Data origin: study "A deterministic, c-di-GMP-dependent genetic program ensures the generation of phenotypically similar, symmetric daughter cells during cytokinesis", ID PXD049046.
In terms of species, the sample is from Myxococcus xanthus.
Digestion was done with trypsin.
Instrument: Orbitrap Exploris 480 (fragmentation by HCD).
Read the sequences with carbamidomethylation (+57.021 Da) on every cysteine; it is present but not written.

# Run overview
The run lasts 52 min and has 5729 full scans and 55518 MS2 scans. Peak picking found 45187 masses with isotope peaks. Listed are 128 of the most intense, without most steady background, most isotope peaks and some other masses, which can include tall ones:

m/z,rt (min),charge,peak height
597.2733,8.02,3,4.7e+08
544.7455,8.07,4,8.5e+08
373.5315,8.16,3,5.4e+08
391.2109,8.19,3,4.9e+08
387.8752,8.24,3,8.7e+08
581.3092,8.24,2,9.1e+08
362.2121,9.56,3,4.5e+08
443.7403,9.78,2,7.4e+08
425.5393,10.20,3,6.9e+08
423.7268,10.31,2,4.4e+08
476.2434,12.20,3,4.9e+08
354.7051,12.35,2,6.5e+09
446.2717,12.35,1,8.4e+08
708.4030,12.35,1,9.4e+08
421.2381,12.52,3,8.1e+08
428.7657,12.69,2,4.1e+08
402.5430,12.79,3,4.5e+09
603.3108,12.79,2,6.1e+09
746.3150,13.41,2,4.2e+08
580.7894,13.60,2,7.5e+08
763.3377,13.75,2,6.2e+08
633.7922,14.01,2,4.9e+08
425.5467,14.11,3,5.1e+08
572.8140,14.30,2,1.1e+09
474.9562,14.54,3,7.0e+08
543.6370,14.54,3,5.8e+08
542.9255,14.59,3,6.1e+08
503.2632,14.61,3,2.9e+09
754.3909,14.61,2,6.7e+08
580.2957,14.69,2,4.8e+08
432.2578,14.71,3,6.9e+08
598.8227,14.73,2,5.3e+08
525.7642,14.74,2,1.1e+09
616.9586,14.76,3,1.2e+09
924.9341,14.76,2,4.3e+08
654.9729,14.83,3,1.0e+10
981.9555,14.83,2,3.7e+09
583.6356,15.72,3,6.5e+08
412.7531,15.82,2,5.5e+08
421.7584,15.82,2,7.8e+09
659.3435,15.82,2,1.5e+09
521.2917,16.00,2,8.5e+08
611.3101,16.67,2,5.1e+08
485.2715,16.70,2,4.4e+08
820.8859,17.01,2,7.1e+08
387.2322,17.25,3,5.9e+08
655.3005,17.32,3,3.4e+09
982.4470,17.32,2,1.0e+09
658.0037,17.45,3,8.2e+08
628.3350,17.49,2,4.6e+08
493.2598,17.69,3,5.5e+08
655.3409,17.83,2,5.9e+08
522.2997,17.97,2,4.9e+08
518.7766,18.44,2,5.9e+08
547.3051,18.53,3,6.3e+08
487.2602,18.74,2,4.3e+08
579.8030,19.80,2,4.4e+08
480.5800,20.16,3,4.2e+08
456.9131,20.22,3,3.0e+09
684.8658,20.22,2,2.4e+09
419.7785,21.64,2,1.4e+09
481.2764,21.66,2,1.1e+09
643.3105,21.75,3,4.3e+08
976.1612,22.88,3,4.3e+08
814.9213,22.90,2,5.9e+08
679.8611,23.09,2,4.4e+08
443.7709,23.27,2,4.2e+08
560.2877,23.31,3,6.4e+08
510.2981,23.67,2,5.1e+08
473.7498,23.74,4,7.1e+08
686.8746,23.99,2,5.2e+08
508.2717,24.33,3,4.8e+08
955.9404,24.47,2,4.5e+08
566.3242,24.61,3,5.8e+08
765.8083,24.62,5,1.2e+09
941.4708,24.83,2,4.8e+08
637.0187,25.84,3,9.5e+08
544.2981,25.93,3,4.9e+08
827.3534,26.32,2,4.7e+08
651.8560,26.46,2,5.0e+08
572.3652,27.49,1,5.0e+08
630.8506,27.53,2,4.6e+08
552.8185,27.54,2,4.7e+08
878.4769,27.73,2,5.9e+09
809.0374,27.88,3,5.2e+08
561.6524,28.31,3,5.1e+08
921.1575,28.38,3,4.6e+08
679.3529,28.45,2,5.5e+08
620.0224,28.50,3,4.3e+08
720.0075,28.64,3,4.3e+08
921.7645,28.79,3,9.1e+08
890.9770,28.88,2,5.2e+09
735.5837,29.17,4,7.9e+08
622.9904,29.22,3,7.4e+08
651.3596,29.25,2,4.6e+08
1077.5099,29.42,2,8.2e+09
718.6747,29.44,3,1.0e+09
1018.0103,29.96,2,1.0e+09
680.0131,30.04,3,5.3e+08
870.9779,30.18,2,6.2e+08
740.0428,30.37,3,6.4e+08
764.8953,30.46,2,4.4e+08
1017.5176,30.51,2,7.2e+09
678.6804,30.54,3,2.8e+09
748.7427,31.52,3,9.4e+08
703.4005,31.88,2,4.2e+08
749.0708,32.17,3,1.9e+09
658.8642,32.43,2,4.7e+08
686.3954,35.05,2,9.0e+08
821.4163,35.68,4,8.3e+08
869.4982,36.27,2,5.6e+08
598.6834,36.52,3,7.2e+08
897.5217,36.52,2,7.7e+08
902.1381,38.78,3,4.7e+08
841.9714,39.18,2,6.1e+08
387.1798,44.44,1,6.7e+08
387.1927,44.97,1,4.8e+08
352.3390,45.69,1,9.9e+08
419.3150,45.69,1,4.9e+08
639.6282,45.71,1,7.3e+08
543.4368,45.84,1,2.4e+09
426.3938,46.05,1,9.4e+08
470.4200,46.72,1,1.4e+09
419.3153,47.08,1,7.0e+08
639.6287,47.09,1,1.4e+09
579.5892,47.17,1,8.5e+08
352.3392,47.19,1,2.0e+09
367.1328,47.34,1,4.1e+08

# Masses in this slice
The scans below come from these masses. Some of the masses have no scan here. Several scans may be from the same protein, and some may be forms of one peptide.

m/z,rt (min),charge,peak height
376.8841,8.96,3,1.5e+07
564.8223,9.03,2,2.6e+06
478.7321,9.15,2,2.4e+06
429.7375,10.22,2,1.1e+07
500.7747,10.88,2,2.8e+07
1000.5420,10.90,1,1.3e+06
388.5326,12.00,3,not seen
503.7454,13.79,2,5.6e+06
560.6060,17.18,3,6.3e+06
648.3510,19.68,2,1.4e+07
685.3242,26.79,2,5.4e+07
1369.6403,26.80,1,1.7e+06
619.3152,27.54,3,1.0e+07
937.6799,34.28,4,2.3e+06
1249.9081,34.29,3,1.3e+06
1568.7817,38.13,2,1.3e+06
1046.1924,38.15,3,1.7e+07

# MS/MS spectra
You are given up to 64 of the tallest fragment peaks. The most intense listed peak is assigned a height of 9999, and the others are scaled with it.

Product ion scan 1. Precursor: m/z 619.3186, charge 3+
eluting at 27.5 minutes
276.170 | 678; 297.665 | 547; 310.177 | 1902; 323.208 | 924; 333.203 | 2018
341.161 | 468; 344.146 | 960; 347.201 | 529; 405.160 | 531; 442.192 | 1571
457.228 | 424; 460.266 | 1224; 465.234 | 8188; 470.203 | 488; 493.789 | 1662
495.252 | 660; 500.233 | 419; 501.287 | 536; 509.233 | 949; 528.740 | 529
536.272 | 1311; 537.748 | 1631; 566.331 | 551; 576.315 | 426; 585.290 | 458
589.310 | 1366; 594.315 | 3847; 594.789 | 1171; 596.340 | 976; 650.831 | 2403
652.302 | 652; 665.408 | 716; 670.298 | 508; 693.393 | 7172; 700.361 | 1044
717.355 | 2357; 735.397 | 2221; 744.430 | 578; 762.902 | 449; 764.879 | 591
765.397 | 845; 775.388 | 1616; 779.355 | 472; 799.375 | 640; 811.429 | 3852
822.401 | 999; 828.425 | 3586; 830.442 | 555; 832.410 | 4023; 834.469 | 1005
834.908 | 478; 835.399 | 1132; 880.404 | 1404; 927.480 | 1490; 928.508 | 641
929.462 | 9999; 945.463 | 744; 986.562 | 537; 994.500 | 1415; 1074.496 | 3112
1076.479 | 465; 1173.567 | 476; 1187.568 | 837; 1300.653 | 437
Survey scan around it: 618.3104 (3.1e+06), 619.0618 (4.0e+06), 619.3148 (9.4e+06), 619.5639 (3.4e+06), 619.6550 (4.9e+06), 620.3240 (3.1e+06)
Peaks accounted for:
323.208 → int PPK
341.161 → int PGW
460.266 → y3
465.234 → y7(2+)
470.203 → int PGWE
495.252 → int PPKGD
589.310 → y4
596.340 → int PKGDVV
762.902 → y13(2+)
775.388 → y5
811.429 → y14(2+)
828.425 → b8
832.410 → y6
929.462 → y7
Plausible peptides:
- AYPPKGDVVPGWEWVR (very high, 99%)
Probable second peptide in the scan: KFPQTDIDEVILGHTNEPEYK [z=4] - b2 276.170, y2 310.177, y4 536.272, b6 717.355, y6 779.355, b7 830.442, y7 880.404, b8 945.463, y10 1187.568, y11 1300.653

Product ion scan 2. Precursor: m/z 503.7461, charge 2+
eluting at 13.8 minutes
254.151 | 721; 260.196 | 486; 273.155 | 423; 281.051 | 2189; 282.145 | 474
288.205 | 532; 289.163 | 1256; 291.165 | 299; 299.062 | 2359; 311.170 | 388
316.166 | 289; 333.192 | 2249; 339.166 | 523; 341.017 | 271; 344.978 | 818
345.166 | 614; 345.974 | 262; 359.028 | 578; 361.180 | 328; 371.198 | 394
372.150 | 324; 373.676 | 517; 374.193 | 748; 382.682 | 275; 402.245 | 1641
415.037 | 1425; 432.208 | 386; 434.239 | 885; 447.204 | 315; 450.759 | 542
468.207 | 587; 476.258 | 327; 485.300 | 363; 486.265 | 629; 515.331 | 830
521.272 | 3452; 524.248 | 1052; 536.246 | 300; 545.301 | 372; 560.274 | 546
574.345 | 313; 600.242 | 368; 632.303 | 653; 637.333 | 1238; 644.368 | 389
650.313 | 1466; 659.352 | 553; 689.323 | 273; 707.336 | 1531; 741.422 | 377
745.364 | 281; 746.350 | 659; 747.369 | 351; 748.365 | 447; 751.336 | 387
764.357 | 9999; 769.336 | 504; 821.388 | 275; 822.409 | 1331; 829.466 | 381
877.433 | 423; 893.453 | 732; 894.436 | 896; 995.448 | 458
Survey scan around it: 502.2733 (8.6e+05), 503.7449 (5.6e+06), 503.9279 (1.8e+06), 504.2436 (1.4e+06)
Peaks accounted for:
282.145 → b3-H2O
316.166 → y2-NH3
333.192 → y2
339.166 → b4-H2O
345.166 → y6-H2O(2+)
373.676 → y7-H2O(2+)
382.682 → y7(2+)
434.239 → y3
468.207 → b5-H2O
521.272 → y4
632.303 → y5-H2O
650.313 → y5
689.323 → y6-H2O
707.336 → y6
746.350 → y7-H2O
764.357 → y7
877.433 → y8
Plausible peptides:
- ELGGESTWK (very high, 99%)
Probable second peptide in the scan: VSEHTQSPEILGGR [z=3] - y3 289.163, y4 402.245, y5 515.331, y6 644.368, y7 741.422, b9 995.448

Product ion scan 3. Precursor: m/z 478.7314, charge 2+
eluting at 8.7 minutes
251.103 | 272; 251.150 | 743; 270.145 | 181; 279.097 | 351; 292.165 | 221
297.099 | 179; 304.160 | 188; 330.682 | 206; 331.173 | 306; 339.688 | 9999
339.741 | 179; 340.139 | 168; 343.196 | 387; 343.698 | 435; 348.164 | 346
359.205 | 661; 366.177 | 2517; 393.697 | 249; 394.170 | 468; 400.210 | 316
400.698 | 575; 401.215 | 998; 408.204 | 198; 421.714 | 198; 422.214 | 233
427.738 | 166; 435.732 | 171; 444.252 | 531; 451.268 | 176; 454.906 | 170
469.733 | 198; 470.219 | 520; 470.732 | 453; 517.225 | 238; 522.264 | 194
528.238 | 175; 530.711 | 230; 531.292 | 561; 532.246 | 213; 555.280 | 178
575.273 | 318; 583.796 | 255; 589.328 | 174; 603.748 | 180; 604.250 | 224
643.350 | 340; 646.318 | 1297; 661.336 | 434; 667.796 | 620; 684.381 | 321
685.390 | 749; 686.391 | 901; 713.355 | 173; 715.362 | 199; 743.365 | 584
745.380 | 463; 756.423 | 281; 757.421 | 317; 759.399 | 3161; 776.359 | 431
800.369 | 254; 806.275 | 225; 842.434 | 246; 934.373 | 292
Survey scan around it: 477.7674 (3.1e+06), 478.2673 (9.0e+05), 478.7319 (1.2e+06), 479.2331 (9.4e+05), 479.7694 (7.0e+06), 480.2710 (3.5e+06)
Peaks accounted for: no assignments
Plausible peptides: unidentified

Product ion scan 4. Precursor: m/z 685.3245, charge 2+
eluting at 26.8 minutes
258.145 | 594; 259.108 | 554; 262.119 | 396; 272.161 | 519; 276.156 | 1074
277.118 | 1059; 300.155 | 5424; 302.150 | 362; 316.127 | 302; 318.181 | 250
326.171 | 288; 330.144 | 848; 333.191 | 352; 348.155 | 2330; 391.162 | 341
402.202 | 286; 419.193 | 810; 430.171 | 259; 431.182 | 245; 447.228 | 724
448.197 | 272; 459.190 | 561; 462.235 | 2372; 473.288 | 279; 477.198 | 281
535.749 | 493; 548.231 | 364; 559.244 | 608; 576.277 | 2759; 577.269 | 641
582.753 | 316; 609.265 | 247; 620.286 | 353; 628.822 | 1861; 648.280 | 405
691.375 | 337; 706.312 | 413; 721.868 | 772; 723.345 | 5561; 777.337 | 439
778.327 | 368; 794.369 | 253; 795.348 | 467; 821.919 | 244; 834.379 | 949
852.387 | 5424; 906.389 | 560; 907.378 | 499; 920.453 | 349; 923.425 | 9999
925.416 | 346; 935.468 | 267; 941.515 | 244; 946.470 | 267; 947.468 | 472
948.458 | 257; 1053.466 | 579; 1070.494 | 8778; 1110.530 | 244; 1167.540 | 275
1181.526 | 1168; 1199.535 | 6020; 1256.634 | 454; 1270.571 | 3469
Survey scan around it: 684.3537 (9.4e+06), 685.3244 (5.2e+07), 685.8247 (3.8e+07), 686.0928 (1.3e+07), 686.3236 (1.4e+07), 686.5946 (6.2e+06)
Peaks accounted for:
258.145 → y2-H2O
259.108 → int EF-H2O
262.119 → int FN
272.161 → a3
276.156 → y2
277.118 → int EF
300.155 → b3
316.127 → int WE
330.144 → int AEF-H2O
348.155 → int AEF
391.162 → int EFN
419.193 → int AEFA
430.171 → int NWE
447.228 → b4
448.197 → int FNW
462.235 → y3
477.198 → int EFAE
535.749 → y8(2+)
559.244 → y4-NH3
576.277 → y4
706.312 → y5-NH3
723.345 → y5
794.369 → b7
834.379 → y6-H2O
852.387 → y6
923.425 → y7
1053.466 → y8-NH3
1070.494 → y8
1181.526 → y9-H2O
1199.535 → y9
1270.571 → y10
Plausible peptides:
- VAEFAEFNWEK (very high, 99%)

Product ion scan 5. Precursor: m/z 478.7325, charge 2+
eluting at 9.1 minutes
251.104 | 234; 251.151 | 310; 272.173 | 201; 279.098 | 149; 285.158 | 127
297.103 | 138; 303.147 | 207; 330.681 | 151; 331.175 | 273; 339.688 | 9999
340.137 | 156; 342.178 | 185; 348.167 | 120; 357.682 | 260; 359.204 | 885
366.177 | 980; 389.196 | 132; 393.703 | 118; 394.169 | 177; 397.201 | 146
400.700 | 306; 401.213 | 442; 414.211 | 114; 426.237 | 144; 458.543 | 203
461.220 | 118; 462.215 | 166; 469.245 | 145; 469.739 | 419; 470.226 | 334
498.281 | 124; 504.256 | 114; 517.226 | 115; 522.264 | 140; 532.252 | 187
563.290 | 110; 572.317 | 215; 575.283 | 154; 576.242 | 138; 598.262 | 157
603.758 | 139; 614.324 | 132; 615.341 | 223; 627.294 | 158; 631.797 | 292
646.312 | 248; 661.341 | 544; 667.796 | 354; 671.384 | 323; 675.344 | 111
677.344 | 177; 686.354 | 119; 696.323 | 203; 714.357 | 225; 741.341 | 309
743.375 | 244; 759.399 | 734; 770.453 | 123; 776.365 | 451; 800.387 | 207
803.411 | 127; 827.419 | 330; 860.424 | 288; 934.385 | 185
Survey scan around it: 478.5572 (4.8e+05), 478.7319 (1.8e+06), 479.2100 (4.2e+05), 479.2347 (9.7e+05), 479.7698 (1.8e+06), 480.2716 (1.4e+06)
Peaks accounted for:
251.104 → a2
279.098 → b2
330.681 → y5-H2O(2+)
331.175 → y5-NH3(2+)
339.688 → y5(2+)
342.178 → y3-NH3
359.204 → y3
397.201 → y6(2+)
498.281 → y4-NH3
504.256 → int YRPS
532.252 → int DYRP
598.262 → b4
661.341 → y5-NH3
776.365 → y6-NH3
Plausible peptides:
- YDYRPSR (low, 55%)

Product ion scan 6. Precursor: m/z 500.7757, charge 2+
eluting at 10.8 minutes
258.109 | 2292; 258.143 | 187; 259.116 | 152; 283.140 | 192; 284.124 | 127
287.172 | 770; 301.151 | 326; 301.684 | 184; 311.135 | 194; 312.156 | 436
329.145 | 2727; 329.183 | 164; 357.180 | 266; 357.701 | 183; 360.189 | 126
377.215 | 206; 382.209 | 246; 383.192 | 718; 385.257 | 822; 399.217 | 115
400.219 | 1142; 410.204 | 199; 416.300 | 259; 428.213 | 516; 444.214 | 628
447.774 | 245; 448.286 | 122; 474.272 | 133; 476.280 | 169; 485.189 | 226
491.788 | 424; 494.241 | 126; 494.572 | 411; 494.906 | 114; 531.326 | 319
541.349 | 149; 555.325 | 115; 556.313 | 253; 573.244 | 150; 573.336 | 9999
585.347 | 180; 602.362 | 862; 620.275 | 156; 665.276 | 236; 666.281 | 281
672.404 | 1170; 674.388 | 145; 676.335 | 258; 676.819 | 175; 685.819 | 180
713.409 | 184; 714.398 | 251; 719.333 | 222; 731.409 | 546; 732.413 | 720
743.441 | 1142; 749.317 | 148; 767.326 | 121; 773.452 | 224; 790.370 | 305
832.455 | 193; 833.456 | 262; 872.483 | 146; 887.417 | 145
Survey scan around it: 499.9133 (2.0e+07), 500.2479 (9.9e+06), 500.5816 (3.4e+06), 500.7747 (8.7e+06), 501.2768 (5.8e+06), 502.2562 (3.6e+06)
Peaks accounted for:
258.109 → b3
287.172 → y5(2+)
301.151 → a4
311.135 → b4-H2O
329.145 → b4
357.180 → int GEAV
360.189 → y3-NH3
377.215 → y3
400.219 → a5
410.204 → b5-H2O
428.213 → b5
476.280 → y4
555.325 → y5-H2O
556.313 → y5-NH3
573.336 → y5
672.404 → y6
743.441 → y7
872.483 → y8
Plausible peptides:
- AGEAVPVTTR (very high, 99%)
Probable second peptide in the scan: KEEDYTEADRLK [z=3] - b2 258.143, y3 416.300, y4 531.326, y5 602.362, b5 665.276, y6 731.409, y7 832.455

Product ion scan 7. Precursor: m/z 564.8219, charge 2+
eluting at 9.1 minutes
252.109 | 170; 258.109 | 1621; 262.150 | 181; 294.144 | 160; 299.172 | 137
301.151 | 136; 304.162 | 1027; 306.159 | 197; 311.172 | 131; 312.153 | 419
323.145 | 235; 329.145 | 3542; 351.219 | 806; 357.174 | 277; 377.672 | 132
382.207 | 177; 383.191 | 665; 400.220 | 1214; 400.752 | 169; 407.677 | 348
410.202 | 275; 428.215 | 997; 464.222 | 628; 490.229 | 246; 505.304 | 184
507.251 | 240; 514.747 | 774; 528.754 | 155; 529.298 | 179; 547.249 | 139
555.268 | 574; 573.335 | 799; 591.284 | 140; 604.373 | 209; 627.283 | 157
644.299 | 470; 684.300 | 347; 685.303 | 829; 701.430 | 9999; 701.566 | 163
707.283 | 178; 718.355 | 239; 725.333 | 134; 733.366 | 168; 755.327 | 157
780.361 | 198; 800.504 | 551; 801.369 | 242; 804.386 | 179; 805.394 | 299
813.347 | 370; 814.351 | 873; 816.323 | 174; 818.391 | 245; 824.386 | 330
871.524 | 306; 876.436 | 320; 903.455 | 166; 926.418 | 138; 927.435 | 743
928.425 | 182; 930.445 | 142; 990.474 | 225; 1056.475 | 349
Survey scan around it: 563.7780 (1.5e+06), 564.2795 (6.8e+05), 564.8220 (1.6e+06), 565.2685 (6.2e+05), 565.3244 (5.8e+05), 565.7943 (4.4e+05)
Relative to scan 6, this peptide measures about 128.09 Da heavier. Shared peaks include scan 6's b3, b4 and b5. Shifted by that mass, divided by the ion's charge: that scan's y3 to 505.304 (y4 here), y4 to 604.373 (y5 here), y5 to 701.430 (y6 here), y5(2+) to 351.219 (y6(2+) here), y6 to 800.504 (y7 here).
Peaks accounted for:
258.109 → b3
301.151 → a4
329.145 → b4
351.219 → y6(2+)
357.174 → int GEAV
400.220 → a5
400.752 → y7(2+)
410.202 → b5-H2O
428.215 → b5
505.304 → y4
507.251 → b6-H2O
529.298 → y10(2+)
604.373 → y5
701.430 → y6
800.504 → y7
871.524 → y8
Plausible peptides:
- AGEAVPVTTRK (very high, 99%)

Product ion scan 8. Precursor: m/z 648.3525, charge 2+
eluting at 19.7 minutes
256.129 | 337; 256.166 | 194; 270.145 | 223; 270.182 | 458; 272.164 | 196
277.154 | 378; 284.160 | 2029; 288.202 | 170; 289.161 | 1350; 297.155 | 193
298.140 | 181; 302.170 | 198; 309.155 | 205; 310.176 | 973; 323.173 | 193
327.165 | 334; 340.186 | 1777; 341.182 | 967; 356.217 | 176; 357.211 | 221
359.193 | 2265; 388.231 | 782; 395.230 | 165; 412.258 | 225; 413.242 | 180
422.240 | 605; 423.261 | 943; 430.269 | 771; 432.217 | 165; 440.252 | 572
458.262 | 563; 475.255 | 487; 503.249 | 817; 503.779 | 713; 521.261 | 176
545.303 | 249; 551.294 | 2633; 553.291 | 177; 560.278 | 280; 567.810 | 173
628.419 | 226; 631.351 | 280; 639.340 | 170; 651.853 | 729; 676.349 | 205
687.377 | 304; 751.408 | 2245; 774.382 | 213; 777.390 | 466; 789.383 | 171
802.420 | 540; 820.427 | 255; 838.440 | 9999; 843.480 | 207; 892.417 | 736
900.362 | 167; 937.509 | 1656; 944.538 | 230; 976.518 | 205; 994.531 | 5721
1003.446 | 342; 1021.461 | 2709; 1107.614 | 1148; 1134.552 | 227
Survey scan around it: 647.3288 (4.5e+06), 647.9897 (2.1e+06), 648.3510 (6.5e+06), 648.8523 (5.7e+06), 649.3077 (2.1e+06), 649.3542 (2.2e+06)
Peaks accounted for:
270.182 → int LGV
284.160 → b3-H2O
289.161 → y3
302.170 → b3
341.182 → b4-H2O
357.211 → int LGVS
359.193 → b4
388.231 → y4
430.269 → a5
440.252 → b5-H2O
458.262 → b5
551.294 → y5
639.340 → precursor-H2O(2+)
751.408 → y7
820.427 → y8-H2O
838.440 → y8
937.509 → y9
976.518 → y10-H2O
994.531 → y10
1107.614 → y11
Plausible peptides:
- STLGVSTVYVGGR (very high, 99%)

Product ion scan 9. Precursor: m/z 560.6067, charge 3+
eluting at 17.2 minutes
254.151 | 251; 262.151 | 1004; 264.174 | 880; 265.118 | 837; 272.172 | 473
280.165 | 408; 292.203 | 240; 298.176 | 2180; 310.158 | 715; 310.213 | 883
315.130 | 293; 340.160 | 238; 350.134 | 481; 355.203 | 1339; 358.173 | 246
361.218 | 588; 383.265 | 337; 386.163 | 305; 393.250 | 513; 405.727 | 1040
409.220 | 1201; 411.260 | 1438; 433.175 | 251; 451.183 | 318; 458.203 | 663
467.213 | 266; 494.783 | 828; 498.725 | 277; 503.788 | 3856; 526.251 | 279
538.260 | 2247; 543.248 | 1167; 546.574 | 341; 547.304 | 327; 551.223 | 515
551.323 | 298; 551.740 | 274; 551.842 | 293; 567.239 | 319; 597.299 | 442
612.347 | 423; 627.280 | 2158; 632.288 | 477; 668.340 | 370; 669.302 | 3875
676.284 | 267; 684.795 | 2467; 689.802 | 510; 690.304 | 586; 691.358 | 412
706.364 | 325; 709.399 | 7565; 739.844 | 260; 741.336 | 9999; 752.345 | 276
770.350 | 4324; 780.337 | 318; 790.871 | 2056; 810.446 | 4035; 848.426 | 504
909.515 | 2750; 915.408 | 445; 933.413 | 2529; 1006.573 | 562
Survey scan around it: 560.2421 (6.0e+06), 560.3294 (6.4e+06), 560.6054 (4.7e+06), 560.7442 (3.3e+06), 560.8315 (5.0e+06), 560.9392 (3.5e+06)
Peaks accounted for:
498.725 → y7(2+)
567.239 → y4
627.280 → y9(2+)
676.284 → y10-NH3(2+)
684.795 → y10(2+)
741.336 → y11(2+)
790.871 → y12(2+)
Plausible peptides:
- VVIDQERCIMCTR (very high, 99%)
Probable second peptide in the scan: GEYTMEFSR [z=2] - y2 262.151, b3 350.134, y3 409.220, b4 451.183, y4 538.260, y5 669.302, y6 770.350, y7 933.413

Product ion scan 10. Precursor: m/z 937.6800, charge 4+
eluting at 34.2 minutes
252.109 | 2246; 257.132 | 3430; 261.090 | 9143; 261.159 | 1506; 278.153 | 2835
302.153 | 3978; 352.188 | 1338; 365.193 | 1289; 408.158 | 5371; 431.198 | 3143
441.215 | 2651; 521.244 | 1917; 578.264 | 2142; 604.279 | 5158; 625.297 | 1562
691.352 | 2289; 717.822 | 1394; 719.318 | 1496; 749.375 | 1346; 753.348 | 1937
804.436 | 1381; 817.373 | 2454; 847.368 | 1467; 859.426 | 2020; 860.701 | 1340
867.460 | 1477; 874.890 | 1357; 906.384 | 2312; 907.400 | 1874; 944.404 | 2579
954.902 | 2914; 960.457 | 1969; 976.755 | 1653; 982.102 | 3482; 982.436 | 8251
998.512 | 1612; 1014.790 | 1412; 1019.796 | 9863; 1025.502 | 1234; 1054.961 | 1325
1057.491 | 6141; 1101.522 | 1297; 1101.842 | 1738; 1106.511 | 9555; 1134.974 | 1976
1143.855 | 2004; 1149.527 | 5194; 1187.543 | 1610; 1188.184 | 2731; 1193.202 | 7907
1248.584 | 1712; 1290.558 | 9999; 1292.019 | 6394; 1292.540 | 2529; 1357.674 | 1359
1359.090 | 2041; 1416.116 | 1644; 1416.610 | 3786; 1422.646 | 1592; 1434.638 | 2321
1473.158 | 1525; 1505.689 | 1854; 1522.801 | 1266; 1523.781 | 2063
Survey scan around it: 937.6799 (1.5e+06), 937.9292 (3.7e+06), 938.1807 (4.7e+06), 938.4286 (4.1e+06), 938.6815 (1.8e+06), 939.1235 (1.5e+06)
Peaks accounted for:
252.109 → int NH
261.090 → int ME
261.159 → int FL
278.153 → y2
302.153 → b3
365.193 → int LNH
408.158 → int MEF
431.198 → b4
441.215 → y3
521.244 → int MEFL
578.264 → b5
604.279 → y4
691.352 → b6
717.822 → y11(2+)
719.318 → y5
753.348 → y12(2+)
804.436 → b7
817.373 → y13(2+)
847.368 → y6
860.701 → y21(3+)
874.890 → y14(2+)
906.384 → y22(3+)
944.404 → y23(3+)
954.902 → y15(2+)
960.457 → y7
982.102 → y24(3+)
982.436 → y24(3+)+i
1019.796 → y25(3+)
1054.961 → y17(2+)
1057.491 → y26(3+)
1106.511 → y27(3+)
1134.974 → y18(2+)
1149.527 → y28(3+)
1193.202 → y29(3+)
1248.584 → y9
1290.558 → y21(2+)
1359.090 → y22(2+)
1416.116 → y23(2+)
1416.610 → y11-H2O
1434.638 → y11
1505.689 → y12
Plausible peptides:
- AVMEFLLLNHPVDCSICDQAGECKLQDYYMK (very high, 99%)

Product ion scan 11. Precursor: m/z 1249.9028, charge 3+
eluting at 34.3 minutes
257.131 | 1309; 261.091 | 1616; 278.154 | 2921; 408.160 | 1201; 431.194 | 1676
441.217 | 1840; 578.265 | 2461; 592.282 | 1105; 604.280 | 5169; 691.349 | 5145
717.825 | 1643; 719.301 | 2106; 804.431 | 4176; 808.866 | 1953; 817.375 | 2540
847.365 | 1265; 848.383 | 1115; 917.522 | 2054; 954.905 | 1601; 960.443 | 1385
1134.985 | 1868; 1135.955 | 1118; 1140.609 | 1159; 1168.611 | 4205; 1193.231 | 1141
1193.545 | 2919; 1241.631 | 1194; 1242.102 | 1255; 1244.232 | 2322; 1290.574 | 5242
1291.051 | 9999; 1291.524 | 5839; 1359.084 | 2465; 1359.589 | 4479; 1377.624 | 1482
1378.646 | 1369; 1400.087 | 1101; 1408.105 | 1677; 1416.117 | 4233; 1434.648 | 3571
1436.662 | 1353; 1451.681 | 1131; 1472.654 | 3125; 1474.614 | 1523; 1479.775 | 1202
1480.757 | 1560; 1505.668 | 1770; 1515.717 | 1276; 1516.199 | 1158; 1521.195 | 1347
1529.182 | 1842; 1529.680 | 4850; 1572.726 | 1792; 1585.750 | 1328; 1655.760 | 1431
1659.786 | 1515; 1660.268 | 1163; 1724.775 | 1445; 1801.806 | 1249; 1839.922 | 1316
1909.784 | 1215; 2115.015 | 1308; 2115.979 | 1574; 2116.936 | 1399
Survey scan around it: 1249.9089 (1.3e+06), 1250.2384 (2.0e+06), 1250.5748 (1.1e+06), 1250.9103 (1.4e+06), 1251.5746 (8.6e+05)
Same neutral mass as scan 10, in a different charge state and at about the same time. The peaks in common include that scan's y11, y11(2+), y12, y13(2+), y15(2+), y18(2+), y22(2+) and y23(2+).
Peaks accounted for:
261.091 → int ME
278.154 → y2
408.160 → int MEF
431.194 → b4
441.217 → y3
578.265 → b5
604.280 → y4
691.349 → b6
717.825 → y11(2+)
719.301 → y5
804.431 → b7
808.866 → y13-NH3(2+)
817.375 → y13(2+)
847.365 → y6
917.522 → b8
954.905 → y15(2+)
960.443 → y7
1134.985 → y18(2+)
1168.611 → b10
1244.232 → precursor-NH3(3+)
1359.084 → y22(2+)
1359.589 → y10-H2O
1377.624 → y10
1416.117 → y23(2+)
1434.648 → y11
1472.654 → y24(2+)
1479.775 → b13
1505.668 → y12
1529.182 → y25(2+)
1529.680 → y25(2+)+i
1572.726 → b27(2+)
1585.750 → y26(2+)
1839.922 → b16
Plausible peptides:
- AVMEFLLLNHPVDCSICDQAGECKLQDYYMK (very high, 99%)

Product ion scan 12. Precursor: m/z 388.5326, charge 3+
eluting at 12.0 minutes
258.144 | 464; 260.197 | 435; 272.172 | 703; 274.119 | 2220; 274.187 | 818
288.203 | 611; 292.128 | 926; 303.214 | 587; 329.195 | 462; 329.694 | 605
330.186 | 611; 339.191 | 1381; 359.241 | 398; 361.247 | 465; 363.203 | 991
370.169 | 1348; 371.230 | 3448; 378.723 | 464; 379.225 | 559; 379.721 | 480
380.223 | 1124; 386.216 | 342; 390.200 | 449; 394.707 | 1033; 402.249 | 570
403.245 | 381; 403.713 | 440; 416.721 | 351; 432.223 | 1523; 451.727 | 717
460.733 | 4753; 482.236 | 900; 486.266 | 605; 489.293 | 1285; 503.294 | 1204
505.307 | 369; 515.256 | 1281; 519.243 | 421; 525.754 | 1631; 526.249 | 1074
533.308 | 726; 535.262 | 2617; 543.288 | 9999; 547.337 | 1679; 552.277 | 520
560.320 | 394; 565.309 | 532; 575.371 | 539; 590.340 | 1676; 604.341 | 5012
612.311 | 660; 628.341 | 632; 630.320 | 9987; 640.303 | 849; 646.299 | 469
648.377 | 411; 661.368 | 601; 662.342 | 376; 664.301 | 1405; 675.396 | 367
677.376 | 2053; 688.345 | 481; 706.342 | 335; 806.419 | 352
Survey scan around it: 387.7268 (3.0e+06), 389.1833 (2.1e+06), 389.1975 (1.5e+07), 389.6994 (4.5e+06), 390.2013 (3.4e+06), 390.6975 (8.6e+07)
Peaks accounted for:
303.214 → y2
330.186 → y5-H2O(2+)
339.191 → y5(2+)
394.707 → y6-H2O(2+)
403.713 → y6(2+)
432.223 → y7(2+)
451.727 → y8-H2O(2+)
460.733 → y8(2+)
489.293 → y3
590.340 → y4
677.376 → y5
806.419 → y6
Plausible peptides:
- ELGGESTWKR with an M+1 precursor (very high, 99%)

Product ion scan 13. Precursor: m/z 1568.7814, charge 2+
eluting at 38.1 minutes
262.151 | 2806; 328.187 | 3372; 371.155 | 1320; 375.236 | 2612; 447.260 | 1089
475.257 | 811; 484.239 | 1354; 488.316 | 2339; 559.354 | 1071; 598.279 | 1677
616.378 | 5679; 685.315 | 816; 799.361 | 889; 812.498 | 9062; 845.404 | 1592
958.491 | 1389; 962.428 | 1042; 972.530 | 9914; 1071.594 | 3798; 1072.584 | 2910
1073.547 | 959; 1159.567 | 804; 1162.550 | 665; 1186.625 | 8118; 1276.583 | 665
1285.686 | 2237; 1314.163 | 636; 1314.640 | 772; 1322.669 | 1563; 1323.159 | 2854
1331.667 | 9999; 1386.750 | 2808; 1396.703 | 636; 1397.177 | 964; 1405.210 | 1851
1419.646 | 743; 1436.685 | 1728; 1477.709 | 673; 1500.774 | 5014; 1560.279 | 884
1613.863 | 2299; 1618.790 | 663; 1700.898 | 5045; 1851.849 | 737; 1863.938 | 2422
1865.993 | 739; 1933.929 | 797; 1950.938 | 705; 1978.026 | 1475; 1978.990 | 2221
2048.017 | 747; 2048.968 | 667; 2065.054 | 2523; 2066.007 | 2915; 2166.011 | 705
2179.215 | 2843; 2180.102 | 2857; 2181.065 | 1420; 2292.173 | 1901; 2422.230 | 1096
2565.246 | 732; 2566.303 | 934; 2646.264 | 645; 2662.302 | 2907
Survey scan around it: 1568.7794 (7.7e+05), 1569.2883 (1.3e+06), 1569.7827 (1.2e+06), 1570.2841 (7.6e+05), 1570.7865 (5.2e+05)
Peaks accounted for:
262.151 → y2
328.187 → b3
371.155 → int PGSE
375.236 → y3
447.260 → a4
475.257 → b4
484.239 → int PGSEL
488.316 → y4
559.354 → y5
598.279 → int PGSELN
616.378 → y6
812.498 → y8
845.404 → b8
958.491 → b9
972.530 → y9
1071.594 → y10
1159.567 → b11
1186.625 → y11
1285.686 → y12
1322.669 → y25-H2O(2+)
1323.159 → y25-NH3(2+)
1331.667 → y25(2+)
1386.750 → y13
1396.703 → y26-NH3(2+)
1405.210 → y26(2+)
1419.646 → b13-NH3
1436.685 → b13
1500.774 → y14
1560.279 → precursor-NH3(2+)
1613.863 → y15
1618.790 → b15-H2O
1700.898 → y16
1851.849 → b17
1863.938 → y17
1933.929 → b18-NH3
1950.938 → b18
1978.026 → y18
2048.017 → y19-NH3
2048.968 → b19-NH3
2065.054 → y19
2066.007 → b19
2292.173 → y21
2565.246 → y24
2662.302 → y25
Plausible peptides:
- IDVFPGSELNSNYSLNTVDVCPVGALLSR (very high, 99%)

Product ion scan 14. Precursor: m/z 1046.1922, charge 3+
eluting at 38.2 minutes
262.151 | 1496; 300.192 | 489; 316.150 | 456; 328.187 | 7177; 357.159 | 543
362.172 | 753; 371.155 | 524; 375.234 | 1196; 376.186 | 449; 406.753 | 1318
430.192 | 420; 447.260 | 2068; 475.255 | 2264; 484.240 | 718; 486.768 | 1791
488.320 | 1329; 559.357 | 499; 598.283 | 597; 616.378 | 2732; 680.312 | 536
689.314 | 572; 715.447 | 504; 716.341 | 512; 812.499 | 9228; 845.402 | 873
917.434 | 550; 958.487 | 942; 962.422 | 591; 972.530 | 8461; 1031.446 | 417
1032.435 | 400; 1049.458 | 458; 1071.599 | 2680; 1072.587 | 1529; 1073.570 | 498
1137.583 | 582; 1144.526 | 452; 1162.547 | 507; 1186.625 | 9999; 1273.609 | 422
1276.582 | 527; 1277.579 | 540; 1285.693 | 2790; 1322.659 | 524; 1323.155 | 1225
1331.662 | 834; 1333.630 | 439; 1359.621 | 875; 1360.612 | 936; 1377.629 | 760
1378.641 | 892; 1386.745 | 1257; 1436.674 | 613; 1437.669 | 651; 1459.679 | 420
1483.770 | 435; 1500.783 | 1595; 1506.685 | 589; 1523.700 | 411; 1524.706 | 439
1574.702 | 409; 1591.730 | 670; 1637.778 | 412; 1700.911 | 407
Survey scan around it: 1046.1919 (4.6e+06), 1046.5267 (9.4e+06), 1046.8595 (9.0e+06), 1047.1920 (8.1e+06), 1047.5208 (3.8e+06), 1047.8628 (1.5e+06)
The same neutral mass as scan 13, in a different charge state and at about the same time. Recurring here: scan 13's y9, y10, y11, y12, y13, y14, y16 and y25(2+).
Peaks accounted for:
262.151 → y2
300.192 → a3
316.150 → int TVD
328.187 → b3
357.159 → int VCP
362.172 → int DVF
371.155 → int PGSE
375.234 → y3
406.753 → y8(2+)
430.192 → int NTVD
447.260 → a4
475.255 → b4
484.240 → int PGSEL
486.768 → y9(2+)
488.320 → y4
559.357 → y5
598.283 → int PGSELN
616.378 → y6
715.447 → y7
812.499 → y8
845.402 → b8
958.487 → b9
972.530 → y9
1071.599 → y10
1137.583 → y21-H2O(2+)
1186.625 → y11
1273.609 → b12
1285.693 → y12
1322.659 → y25-H2O(2+)
1323.155 → y25-NH3(2+)
1331.662 → y25(2+)
1386.745 → y13
1436.674 → b13
1437.669 → b13+i
1483.770 → y14-NH3
1500.783 → y14
1506.685 → b14-NH3
1523.700 → b14
1524.706 → b14+i
1700.911 → y16
Plausible peptides:
- IDVFPGSELNSNYSLNTVDVCPVGALLSR (very high, 99%)

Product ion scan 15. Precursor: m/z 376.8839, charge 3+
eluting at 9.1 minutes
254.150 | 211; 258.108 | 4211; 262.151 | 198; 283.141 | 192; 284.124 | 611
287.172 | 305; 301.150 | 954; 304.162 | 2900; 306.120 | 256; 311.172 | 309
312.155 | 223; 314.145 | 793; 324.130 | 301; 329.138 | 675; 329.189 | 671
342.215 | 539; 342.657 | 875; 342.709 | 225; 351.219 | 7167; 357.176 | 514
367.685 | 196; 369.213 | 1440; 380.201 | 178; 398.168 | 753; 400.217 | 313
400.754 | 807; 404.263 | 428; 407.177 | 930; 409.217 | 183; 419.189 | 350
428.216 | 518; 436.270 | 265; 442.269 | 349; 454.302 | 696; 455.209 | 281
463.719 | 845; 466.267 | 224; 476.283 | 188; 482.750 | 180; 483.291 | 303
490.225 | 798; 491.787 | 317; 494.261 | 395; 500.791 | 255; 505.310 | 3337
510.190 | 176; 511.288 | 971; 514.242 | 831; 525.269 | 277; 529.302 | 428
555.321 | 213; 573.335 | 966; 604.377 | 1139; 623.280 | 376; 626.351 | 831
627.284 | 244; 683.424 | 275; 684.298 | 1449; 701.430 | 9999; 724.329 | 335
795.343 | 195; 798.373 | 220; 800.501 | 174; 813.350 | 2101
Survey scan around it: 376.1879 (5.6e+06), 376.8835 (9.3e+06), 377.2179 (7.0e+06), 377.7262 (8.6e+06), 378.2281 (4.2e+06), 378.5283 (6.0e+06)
Same neutral mass as scan 7, at another charge and at about the same time. Recurring here: that scan's b5, y4, y5, y6, y6(2+), y7, y7(2+) and y10(2+).
Peaks accounted for:
258.108 → b3
342.215 → y6-H2O(2+)
342.709 → y6-NH3(2+)
351.219 → y6(2+)
357.176 → int GEAV
400.217 → a5
400.754 → y7(2+)
404.263 → y3
428.216 → b5
436.270 → y8(2+)
491.787 → y9-H2O(2+)
500.791 → y9(2+)
505.310 → y4
525.269 → b6
529.302 → y10(2+)
555.321 → int PVTTR
604.377 → y5
683.424 → y6-H2O
701.430 → y6
800.501 → y7
Plausible peptides:
- AGEAVPVTTRK (very high, 99%)
Probable second peptide in the scan: KGDPIPK [z=2] - b3 301.150, y4 454.302, b5 511.288, y6 626.351

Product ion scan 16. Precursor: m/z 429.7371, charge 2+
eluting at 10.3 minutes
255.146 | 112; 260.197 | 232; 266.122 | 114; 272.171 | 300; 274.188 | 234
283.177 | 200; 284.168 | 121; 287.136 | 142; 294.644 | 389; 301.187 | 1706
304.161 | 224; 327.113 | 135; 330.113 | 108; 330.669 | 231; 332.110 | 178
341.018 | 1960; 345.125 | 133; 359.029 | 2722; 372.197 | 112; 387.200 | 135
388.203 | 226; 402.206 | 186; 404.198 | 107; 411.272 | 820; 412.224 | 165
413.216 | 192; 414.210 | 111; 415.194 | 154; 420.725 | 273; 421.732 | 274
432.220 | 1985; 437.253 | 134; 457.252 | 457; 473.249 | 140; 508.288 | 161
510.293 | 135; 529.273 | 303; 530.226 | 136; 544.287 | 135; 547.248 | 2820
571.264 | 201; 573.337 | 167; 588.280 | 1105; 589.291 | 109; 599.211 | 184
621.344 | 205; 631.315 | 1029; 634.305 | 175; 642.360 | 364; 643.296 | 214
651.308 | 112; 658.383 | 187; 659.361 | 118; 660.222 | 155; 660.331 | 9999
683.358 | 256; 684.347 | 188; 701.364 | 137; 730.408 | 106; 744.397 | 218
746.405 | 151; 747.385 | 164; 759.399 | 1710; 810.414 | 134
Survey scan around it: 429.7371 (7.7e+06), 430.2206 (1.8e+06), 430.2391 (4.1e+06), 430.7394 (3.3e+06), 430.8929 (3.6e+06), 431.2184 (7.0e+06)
Peaks accounted for:
287.136 → y2-NH3
304.161 → y2
330.669 → y5(2+)
414.210 → y3-H2O
415.194 → y3-NH3
432.220 → y3
530.226 → y4-NH3
547.248 → y4
660.331 → y5
759.399 → y6
Plausible peptides:
- VVIDQER (very high, 99%)

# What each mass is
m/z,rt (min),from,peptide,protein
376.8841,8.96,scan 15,AGEAVPVTTRK,2Fe-2S iron-sulfur cluster binding domain-containing protein (A0A7Y4ILJ2)
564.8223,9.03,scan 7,AGEAVPVTTRK,2Fe-2S iron-sulfur cluster binding domain-containing protein (A0A7Y4ILJ2)
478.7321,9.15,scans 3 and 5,YDYRPSR (uncertain),"2Fe-2S iron-sulfur cluster binding domain-containing protein (A0A7Y4ILJ2), if the peptide is right"
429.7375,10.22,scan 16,VVIDQER,2Fe-2S iron-sulfur cluster binding domain-containing protein (A0A7Y4ILJ2)
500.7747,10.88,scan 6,AGEAVPVTTR,2Fe-2S iron-sulfur cluster binding domain-containing protein (A0A7Y4ILJ2)
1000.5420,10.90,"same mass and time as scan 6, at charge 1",AGEAVPVTTR,2Fe-2S iron-sulfur cluster binding domain-containing protein (A0A7Y4ILJ2)
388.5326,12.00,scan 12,ELGGESTWKR with an M+1 precursor,2Fe-2S iron-sulfur cluster binding domain-containing protein (A0A7Y4ILJ2)
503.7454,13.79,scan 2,ELGGESTWK,2Fe-2S iron-sulfur cluster binding domain-containing protein (A0A7Y4ILJ2)
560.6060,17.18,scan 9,VVIDQERCIMCTR,2Fe-2S iron-sulfur cluster binding domain-containing protein (A0A7Y4ILJ2)
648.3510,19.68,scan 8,STLGVSTVYVGGR,2Fe-2S iron-sulfur cluster binding domain-containing protein (A0A7Y4ILJ2)
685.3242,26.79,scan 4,VAEFAEFNWEK,2Fe-2S iron-sulfur cluster binding domain-containing protein (A0A7Y4ILJ2)
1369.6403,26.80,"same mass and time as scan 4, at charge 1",VAEFAEFNWEK,2Fe-2S iron-sulfur cluster binding domain-containing protein (A0A7Y4ILJ2)
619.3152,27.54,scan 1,AYPPKGDVVPGWEWVR,2Fe-2S iron-sulfur cluster binding domain-containing protein (A0A7Y4ILJ2)
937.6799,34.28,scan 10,AVMEFLLLNHPVDCSICDQAGECKLQDYYMK,2Fe-2S iron-sulfur cluster binding domain-containing protein (A0A7Y4ILJ2)
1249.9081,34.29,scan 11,AVMEFLLLNHPVDCSICDQAGECKLQDYYMK,2Fe-2S iron-sulfur cluster binding domain-containing protein (A0A7Y4ILJ2)
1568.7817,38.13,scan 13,IDVFPGSELNSNYSLNTVDVCPVGALLSR,2Fe-2S iron-sulfur cluster binding domain-containing protein (A0A7Y4ILJ2)
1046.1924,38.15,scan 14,IDVFPGSELNSNYSLNTVDVCPVGALLSR,2Fe-2S iron-sulfur cluster binding domain-containing protein (A0A7Y4ILJ2)

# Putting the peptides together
- Scans 1, 2, 4, 6, 7, 8, 9, 10, 11, 12, 13, 14, 15 and 16: 11 peptides of 2Fe-2S iron-sulfur cluster binding domain-containing protein (HNV28_23970, A0A7Y4ILJ2). These scans cover residues 159-189, 214-226, 251-279, 359-369, 410-422, 539-554, 559-568 and 580-590 of its 626 residues. Scan 5 may belong here too.